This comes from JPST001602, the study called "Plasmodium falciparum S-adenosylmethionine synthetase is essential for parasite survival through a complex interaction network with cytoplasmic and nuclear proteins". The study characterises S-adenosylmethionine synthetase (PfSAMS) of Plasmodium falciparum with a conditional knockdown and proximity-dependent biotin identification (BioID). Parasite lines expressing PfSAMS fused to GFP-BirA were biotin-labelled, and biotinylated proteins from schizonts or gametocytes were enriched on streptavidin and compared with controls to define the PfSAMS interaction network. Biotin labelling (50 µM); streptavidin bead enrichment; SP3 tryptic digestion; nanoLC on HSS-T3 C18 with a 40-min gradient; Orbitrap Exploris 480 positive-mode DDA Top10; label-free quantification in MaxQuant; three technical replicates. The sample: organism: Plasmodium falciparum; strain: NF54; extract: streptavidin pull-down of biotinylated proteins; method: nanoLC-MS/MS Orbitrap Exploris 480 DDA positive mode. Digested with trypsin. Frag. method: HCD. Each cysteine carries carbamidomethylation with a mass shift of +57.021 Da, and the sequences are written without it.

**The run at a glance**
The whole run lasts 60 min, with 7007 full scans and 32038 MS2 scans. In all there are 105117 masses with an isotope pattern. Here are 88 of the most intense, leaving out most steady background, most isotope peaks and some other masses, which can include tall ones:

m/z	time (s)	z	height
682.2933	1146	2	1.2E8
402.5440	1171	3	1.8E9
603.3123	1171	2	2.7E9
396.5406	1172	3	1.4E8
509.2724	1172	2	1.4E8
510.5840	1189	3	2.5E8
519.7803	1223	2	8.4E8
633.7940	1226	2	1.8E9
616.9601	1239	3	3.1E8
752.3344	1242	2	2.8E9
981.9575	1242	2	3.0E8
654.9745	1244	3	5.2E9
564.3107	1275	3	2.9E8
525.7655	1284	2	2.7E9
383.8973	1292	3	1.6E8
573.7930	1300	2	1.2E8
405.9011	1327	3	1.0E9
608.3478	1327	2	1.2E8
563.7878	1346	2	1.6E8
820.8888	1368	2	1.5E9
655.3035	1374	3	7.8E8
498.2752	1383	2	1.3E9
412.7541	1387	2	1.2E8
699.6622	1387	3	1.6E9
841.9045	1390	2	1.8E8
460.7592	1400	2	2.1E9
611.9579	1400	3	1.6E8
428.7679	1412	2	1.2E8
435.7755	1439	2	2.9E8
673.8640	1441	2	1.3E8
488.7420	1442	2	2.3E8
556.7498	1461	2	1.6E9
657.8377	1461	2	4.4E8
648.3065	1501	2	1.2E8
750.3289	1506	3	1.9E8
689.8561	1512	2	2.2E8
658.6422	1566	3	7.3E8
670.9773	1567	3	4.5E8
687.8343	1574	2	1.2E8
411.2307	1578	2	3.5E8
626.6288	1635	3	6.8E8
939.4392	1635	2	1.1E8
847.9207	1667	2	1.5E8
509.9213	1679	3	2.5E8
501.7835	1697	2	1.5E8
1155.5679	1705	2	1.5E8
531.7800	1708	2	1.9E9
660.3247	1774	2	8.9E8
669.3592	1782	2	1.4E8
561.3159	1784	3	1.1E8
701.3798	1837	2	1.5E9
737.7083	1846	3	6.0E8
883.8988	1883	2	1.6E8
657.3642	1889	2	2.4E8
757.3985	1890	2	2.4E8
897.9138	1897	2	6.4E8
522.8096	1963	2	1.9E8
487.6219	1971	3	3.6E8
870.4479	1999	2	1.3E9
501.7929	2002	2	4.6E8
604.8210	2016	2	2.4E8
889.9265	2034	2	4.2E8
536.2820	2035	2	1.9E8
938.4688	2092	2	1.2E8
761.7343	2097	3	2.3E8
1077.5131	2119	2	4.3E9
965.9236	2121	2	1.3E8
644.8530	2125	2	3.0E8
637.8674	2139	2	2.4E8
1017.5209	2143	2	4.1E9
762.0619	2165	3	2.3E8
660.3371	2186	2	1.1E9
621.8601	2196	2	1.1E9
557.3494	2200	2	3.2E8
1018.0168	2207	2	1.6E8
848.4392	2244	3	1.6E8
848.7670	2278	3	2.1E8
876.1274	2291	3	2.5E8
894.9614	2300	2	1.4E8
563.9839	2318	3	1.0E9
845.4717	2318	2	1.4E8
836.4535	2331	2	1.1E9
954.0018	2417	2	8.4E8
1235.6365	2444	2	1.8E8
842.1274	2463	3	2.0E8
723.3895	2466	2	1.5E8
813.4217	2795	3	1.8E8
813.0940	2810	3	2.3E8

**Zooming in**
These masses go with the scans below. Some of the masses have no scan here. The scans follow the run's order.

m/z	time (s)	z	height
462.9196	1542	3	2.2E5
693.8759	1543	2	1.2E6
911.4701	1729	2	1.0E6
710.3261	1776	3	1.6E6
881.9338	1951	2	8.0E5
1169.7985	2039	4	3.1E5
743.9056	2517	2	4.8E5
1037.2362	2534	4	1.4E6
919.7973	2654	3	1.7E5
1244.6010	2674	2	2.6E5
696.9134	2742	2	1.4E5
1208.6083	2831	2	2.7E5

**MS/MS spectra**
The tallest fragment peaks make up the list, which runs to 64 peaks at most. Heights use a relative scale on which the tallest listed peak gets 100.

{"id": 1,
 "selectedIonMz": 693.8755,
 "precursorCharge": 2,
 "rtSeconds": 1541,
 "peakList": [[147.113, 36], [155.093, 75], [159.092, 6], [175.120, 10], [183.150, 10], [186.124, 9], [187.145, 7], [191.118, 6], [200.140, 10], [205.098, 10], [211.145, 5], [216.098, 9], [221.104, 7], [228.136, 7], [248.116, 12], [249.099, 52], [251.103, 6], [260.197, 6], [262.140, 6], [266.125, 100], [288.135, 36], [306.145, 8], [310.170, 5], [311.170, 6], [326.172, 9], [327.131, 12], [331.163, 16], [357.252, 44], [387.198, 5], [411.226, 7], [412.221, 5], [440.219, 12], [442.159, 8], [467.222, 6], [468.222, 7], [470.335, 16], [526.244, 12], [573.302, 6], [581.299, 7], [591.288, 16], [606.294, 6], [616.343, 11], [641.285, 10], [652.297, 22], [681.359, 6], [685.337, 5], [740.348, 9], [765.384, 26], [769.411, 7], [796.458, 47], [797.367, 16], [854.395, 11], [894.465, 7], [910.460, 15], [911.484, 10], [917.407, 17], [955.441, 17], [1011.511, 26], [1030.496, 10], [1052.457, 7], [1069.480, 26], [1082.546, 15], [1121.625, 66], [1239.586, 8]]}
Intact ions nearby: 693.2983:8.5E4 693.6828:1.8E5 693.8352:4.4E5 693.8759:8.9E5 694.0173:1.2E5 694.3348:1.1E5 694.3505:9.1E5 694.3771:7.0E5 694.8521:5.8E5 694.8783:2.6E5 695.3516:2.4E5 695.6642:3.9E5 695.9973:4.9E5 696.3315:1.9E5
Marked peaks: 147.113 y1 | 183.150 int. PI-CO | 211.145 int. PI | 248.116 b2-H2O | 249.099 b2-NH3 | 260.197 y2 | 266.125 b2 | 326.172 int. PID | 327.131 int. DPN | 357.252 y3 | 442.159 int. DPND | 470.335 y4 | 591.288 b5 | 616.343 y11-H2O++ | 652.297 int. PIDPND | 796.458 y7 | 894.465 y8-NH3 | 911.484 y8 | 917.407 b8 | 1030.496 b9 | 1121.625 y10
Possible peptides:
- HQPIDPNDIPLK, near certain
Likely also present: FGINTNVDDTYK (2+), giving 205.098 b2 | 411.226 y3 | 740.348 y6 | 854.395 y7 | 955.441 y8 | 1069.480 y9 | 1239.586 y11

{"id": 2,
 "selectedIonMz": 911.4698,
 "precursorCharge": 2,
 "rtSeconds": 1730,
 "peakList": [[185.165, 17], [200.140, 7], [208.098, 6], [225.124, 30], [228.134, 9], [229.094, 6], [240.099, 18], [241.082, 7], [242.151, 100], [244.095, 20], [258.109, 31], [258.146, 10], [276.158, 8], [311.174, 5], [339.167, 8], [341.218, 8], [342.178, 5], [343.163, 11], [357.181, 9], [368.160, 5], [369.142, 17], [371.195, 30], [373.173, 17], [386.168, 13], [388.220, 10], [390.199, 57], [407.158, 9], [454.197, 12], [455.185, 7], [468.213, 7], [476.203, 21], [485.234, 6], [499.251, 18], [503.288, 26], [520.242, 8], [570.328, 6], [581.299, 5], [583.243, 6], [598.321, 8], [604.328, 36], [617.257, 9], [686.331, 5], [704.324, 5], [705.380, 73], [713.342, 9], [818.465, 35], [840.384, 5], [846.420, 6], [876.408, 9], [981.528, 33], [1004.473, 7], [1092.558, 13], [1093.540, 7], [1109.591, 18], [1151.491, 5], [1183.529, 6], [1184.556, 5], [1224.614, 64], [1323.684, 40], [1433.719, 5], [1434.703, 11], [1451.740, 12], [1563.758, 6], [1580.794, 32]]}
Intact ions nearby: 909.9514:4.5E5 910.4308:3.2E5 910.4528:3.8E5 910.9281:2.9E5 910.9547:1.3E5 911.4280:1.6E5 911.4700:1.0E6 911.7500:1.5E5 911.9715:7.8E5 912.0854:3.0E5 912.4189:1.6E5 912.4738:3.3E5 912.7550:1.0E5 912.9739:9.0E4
Marked peaks: 200.140 int. QV-CO | 225.124 b2-NH3 | 228.134 int. QV | 240.099 int. QE-H2O | 242.151 b2 | 244.095 int. DQ | 258.109 int. QE | 258.146 y2-H2O | 276.158 y2 | 339.167 int. EQV-H2O | 343.163 int. QVD | 357.181 int. EQV | 368.160 int. QEQ-H2O | 371.195 b3 | 373.173 y3-NH3 | 386.168 int. QEQ | 390.199 y3 | 407.158 int. DQY | 485.234 int. QEQV | 499.251 b4 | 503.288 y4 | 520.242 int. DQYI | 570.328 a5 | 581.299 b5-NH3 | 598.321 b5 | 604.328 y5 | 705.380 y6 | 713.342 b6 | 818.465 y7 | 846.420 y14-NH3++ | 981.528 y8 | 1004.473 b8 | 1092.558 y9-NH3 | 1109.591 y9 | 1224.614 y10 | 1323.684 y11 | 1433.719 y12-H2O | 1434.703 y12-NH3 | 1451.740 y12 | 1563.758 y13-NH3 | 1580.794 y13
Possible peptides:
- LQEQVDQYITTINEK, near certain

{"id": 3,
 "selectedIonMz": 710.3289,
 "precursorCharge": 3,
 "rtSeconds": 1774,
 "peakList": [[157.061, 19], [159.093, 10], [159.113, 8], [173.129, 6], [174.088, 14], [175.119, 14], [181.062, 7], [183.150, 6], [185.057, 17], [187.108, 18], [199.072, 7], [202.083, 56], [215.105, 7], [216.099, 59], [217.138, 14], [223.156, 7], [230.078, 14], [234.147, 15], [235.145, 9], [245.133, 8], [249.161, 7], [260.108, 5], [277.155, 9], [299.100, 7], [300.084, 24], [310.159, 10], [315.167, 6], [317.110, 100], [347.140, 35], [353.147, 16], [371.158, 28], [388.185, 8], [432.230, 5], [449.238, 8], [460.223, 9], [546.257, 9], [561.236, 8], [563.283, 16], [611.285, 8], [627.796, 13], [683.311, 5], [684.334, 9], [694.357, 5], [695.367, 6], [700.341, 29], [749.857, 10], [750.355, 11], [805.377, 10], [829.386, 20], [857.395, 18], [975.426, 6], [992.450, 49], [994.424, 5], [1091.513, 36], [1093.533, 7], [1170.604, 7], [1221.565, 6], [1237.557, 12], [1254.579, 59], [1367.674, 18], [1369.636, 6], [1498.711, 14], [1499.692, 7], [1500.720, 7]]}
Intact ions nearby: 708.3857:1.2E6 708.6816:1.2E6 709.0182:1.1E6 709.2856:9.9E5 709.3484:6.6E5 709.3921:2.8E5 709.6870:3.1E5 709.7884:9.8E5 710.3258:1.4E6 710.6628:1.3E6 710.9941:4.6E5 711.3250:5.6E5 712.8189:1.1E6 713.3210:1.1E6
Marked peaks: 159.113 int. VS-CO | 174.088 a2 | 185.057 b2-NH3 | 187.108 int. VS | 202.083 b2 | 215.105 int. DV | 216.099 int. SQ | 217.138 int. MI-CO | 230.078 int. ND | 234.147 y2 | 245.133 int. MI | 249.161 int. IY-CO | 260.108 int. QM | 277.155 int. IY | 299.100 b3-H2O | 300.084 b3-NH3 | 315.167 int. VSQ | 317.110 b3 | 347.140 int. SQM | 449.238 y4 | 460.223 int. SQMI | 546.257 y9++ | 563.283 y5 | 627.796 y10++ | 683.311 y6-NH3 | 684.334 y11++ | 700.341 y6 | 749.857 y12++ | 750.355 y12++ isotope | 805.377 y13-NH3++ | 829.386 y7 | 857.395 y14++ | 975.426 y8-NH3 | 992.450 y8 | 1091.513 y9 | 1237.557 y10-NH3 | 1254.579 y10 | 1367.674 y11 | 1498.711 y12
Possible peptides:
- SNDVSQMIYVYEHNTNSK, near certain

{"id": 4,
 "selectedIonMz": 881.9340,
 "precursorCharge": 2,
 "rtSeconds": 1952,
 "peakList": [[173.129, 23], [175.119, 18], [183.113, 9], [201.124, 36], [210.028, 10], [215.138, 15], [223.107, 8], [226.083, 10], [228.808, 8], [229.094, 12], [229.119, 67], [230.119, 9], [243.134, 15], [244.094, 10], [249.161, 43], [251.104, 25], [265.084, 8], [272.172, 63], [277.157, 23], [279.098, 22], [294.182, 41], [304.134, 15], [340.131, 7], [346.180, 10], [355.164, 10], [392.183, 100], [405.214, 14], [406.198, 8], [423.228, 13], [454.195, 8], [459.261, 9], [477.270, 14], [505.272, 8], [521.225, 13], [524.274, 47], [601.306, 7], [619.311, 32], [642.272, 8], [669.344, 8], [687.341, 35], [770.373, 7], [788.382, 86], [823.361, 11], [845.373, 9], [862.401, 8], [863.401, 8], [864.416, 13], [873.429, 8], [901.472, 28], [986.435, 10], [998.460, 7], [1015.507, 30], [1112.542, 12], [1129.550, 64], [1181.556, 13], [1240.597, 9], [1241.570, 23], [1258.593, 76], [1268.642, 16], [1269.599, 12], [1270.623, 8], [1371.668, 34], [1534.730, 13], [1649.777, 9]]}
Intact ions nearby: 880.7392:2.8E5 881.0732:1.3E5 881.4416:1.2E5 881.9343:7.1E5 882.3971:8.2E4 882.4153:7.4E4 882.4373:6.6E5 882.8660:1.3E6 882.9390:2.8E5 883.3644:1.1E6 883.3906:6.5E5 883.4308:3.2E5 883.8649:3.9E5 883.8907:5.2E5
Marked peaks: 201.124 a2 | 215.138 int. IT | 226.083 int. EN-H2O | 229.094 int. NN | 229.119 b2 | 230.119 b2 isotope | 243.134 int. LE | 244.094 int. EN | 251.104 int. DY-CO | 277.157 y2-NH3 | 279.098 int. DY | 294.182 y2 | 392.183 b3 | 405.214 y3-H2O | 406.198 y3-NH3 | 423.228 y3 | 477.270 a4 | 505.272 b4 | 521.225 int. DYLE | 524.274 y4 | 687.341 y5 | 770.373 y6-H2O | 788.382 y6 | 845.373 b7-NH3 | 862.401 b7 | 863.401 b7 isotope | 873.429 prec-NH3++ | 901.472 y7 | 1015.507 y8 | 1112.542 y9-NH3 | 1129.550 y9 | 1240.597 y10-H2O | 1241.570 y10-NH3 | 1258.593 y10 | 1371.668 y11 | 1534.730 y12 | 1649.777 y13
Possible peptides:
- IDYLENNITYTEFK, near certain

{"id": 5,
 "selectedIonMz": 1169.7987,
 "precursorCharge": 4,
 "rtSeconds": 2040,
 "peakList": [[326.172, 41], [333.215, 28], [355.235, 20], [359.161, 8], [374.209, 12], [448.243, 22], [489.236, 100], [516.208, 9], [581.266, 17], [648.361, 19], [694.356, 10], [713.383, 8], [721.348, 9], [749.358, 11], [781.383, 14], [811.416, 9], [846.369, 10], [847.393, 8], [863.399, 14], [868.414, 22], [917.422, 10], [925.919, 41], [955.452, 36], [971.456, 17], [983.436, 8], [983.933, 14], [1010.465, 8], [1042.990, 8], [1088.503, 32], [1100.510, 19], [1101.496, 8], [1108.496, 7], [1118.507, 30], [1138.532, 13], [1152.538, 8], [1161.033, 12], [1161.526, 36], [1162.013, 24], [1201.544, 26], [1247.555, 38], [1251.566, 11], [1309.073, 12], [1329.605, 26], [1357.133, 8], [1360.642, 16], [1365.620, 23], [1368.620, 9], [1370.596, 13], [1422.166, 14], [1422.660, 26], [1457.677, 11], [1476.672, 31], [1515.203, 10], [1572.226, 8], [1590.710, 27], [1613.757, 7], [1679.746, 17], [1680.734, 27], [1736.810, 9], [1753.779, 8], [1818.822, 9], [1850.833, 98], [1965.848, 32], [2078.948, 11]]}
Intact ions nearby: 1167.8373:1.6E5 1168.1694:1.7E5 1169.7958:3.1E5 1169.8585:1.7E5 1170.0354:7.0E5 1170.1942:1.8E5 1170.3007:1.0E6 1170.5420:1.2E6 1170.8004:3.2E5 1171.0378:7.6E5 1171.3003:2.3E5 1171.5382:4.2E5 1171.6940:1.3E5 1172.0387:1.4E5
Marked peaks: 355.235 b3 | 581.266 y4 | 694.356 y5 | 713.383 b6 | 781.383 y6 | 868.414 y7 | 955.452 y8 | 1100.510 y9-H2O | 1101.496 y9-NH3 | 1118.507 y9 | 1247.555 y10 | 1251.566 y21++ | 1309.073 y22++ | 1357.133 b24-NH3++ | 1360.642 y11 | 1365.620 b24++ | 1422.166 y24++ | 1422.660 y24++ isotope | 1457.677 y25++ | 1613.757 y28-NH3++ | 1679.746 y29++ | 1818.822 y15
Possible peptides:
- IIQTQETYNNIDTNNAIIDSEAMHKDDDIIEYSSSLYENR, very likely
Likely also present: YPIDPYNFQTECYSIDSVK (2+), giving 333.215 y3 | 374.209 b3 | 448.243 y4 | 489.236 b4 | 648.361 y6 | 811.416 y7 | 863.399 b7 | 971.456 y8 | 1010.465 b8 | 1201.544 y10 | 1329.605 y11 | 1368.620 b11 | 1476.672 y12 | 1590.710 y13 | 1753.779 y14 | 1850.833 y15 | 1965.848 y16 | 2078.948 y17

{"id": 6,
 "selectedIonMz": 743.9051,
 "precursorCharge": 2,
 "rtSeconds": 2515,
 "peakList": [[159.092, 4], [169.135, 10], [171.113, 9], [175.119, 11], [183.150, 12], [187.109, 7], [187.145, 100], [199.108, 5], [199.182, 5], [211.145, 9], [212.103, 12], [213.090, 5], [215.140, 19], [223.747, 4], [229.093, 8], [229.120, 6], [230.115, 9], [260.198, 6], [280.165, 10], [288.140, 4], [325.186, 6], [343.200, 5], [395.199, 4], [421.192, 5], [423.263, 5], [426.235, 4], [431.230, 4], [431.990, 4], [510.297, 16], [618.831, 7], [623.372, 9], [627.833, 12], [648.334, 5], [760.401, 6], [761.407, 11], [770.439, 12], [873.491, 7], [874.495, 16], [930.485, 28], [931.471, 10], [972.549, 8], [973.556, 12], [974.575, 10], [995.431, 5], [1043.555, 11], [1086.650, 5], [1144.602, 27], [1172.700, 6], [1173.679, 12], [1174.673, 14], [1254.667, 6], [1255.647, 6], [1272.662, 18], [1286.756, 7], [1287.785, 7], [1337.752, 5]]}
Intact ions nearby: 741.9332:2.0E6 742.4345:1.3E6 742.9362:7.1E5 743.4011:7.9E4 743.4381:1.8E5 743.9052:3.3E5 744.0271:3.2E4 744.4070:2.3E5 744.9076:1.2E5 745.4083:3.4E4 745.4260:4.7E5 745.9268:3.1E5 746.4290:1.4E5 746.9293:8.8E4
Marked peaks: 187.145 a2 | 212.103 int. QT-H2O | 215.140 b2 | 230.115 int. QT | 260.198 y2 | 325.186 b3-H2O | 343.200 b3 | 421.192 int. LCF | 423.263 y3 | 426.235 b4-H2O | 510.297 y4 | 623.372 y5 | 627.833 y10-H2O++ | 770.439 y6 | 930.485 y7 | 1043.555 y8 | 1144.602 y9 | 1254.667 y10-H2O | 1255.647 y10-NH3 | 1272.662 y10
Possible peptides:
- TIQTLCFLSYLK, near certain

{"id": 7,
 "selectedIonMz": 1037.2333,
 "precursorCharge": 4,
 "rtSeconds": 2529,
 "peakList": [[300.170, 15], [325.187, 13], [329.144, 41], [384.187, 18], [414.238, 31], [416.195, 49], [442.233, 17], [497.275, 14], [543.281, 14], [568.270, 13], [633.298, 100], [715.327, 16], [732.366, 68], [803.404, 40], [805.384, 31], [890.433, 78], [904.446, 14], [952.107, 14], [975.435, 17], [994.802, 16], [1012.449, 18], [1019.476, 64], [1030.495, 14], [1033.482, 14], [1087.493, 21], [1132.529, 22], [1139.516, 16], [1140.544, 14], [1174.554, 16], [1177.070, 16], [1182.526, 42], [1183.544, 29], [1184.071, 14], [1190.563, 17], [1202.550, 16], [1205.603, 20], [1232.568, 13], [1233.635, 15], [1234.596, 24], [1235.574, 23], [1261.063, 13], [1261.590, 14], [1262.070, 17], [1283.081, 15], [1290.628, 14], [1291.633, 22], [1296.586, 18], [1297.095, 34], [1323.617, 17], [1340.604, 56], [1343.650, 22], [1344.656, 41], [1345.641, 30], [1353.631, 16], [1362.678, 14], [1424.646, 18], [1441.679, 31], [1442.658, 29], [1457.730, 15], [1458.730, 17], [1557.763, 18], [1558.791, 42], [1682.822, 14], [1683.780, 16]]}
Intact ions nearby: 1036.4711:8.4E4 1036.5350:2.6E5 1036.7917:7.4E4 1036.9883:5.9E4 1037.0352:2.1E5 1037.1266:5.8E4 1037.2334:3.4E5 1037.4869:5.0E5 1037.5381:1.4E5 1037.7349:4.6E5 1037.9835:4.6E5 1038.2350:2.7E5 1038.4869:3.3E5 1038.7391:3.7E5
Marked peaks: -
Possible peptides: unknown

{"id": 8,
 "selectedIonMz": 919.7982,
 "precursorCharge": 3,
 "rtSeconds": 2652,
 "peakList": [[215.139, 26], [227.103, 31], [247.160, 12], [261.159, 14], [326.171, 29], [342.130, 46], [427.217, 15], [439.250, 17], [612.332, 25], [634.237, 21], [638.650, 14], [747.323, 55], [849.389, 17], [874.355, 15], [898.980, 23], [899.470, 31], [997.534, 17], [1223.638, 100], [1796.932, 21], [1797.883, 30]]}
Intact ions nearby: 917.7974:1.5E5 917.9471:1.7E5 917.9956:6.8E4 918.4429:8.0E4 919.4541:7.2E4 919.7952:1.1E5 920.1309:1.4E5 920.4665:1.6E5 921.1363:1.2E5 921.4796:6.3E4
Marked peaks: 215.139 b2 | 326.171 int. PLD | 342.130 int. PED | 427.217 int. PLDT | 612.332 y10++ | 634.237 int. PEDYE | 747.323 int. PEDYEL | 898.980 y15++ | 997.534 y8 | 1223.638 y10 | 1796.932 y15
Possible peptides:
- TLPEDYELPLDTFPENIHEILMK, toss-up

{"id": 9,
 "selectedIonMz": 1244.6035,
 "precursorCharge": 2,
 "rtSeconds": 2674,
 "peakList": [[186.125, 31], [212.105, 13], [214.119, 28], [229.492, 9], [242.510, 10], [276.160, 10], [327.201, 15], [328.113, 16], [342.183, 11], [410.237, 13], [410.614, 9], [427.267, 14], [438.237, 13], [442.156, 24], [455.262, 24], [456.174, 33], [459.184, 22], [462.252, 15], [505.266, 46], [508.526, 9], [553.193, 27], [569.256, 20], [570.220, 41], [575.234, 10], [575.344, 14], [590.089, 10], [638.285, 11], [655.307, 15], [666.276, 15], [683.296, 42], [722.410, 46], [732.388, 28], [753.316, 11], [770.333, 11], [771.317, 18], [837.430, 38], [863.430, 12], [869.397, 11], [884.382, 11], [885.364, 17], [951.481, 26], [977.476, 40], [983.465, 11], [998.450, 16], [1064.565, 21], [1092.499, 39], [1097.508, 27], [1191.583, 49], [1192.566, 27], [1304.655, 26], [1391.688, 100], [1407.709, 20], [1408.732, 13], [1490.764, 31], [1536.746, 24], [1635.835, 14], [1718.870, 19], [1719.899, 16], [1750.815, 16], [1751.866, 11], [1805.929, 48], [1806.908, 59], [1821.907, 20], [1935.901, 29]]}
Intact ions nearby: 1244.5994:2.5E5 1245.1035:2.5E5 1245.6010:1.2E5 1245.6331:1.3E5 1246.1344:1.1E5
Marked peaks: 212.105 b2 | 276.160 y2 | 328.113 int. PDD | 442.156 b4 | 456.174 int. PDDQ | 505.266 y4 | 553.193 b5-NH3 | 569.256 int. PDDQI | 570.220 b5 | 655.307 a6 | 666.276 b6-NH3 | 683.296 b6 | 732.388 y6 | 753.316 b7-NH3 | 770.333 b7 | 863.430 y7 | 885.364 b8 | 951.481 y17-NH3++ | 977.476 y8 | 998.450 b9 | 1092.499 y9 | 1097.508 b10 | 1191.583 y10 | 1304.655 y11 | 1391.688 y12 | 1490.764 y13 | 1718.870 y15 | 1805.929 y16
Possible peptides:
- NPDDQISDLVSLVDNMNITQEK, near certain

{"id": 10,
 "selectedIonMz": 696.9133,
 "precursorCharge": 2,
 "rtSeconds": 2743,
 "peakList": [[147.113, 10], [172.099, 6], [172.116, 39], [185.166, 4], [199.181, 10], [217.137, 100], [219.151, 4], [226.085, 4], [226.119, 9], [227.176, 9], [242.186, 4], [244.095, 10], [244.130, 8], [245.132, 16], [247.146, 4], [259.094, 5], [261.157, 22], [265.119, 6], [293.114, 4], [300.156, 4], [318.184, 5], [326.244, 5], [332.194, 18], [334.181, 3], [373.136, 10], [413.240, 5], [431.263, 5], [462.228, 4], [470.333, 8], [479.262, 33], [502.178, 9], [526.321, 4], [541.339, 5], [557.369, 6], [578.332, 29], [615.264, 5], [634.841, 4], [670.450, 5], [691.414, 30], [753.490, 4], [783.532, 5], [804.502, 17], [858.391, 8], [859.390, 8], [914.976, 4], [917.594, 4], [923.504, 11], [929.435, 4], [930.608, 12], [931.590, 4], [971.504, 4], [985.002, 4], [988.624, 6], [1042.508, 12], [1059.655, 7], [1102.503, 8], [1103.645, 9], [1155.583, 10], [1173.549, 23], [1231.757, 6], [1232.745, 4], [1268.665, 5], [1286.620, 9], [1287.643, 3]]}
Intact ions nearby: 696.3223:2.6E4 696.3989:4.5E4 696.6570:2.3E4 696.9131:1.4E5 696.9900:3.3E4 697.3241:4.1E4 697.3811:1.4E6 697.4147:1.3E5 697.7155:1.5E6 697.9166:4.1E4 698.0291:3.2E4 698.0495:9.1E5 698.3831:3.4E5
Marked peaks: 147.113 y1 | 242.186 y2-H2O | 334.181 b3 | 470.333 y4 | 557.369 y5 | 670.450 y6 | 783.532 y7 | 923.504 b8 | 930.608 y8 | 1059.655 y9
Possible peptides:
- GLYEFLLSPIIK, very likely
Likely also present: MINEEELKDAIILVFANK (3+), giving 245.132 b2 | 261.157 y2 | 332.194 y3 | 479.262 y4 | 578.332 y5 | 691.414 y6 | 804.502 y7 | 859.390 b7 | 917.594 y8 | 988.624 y9 | 1173.549 b10

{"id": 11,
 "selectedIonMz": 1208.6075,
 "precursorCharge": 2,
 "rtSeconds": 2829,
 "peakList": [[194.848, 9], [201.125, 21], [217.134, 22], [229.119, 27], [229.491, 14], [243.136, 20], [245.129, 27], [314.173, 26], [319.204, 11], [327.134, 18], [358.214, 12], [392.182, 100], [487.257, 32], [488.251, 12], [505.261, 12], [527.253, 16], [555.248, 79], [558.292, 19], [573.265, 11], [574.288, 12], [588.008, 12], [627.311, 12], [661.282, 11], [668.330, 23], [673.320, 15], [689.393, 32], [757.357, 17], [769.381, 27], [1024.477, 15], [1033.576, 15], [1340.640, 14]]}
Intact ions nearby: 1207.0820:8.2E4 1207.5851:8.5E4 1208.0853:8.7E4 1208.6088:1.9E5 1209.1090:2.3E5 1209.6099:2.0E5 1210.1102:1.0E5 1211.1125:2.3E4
Marked peaks: 201.125 a2 | 217.134 int. PF-CO | 229.119 b2 | 243.136 int. LE | 245.129 int. PF | 314.173 y3-H2O | 327.134 int. YY | 358.214 int. PFL | 392.182 b3 | 487.257 int. PFLE | 527.253 a4 | 555.248 b4 | 558.292 int. PFLEA | 668.330 b5 | 689.393 y6 | 769.381 b6 | 1024.477 b9-H2O | 1340.640 b12
Possible peptides:
- DIYYITGESINAVSNSPFLEAL, very likely

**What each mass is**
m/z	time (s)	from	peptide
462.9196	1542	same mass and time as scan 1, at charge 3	HQPIDPNDIPLK
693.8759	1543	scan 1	HQPIDPNDIPLK
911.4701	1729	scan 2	LQEQVDQYITTINEK
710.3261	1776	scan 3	SNDVSQMIYVYEHNTNSK
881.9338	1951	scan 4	IDYLENNITYTEFK
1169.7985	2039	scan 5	IIQTQETYNNIDTNNAIIDSEAMHKDDDIIEYSSSLYENR
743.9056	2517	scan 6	TIQTLCFLSYLK
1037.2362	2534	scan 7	unlabelled
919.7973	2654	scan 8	TLPEDYELPLDTFPENIHEILMK (uncertain)
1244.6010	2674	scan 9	NPDDQISDLVSLVDNMNITQEK
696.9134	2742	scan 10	GLYEFLLSPIIK
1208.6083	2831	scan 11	DIYYITGESINAVSNSPFLEAL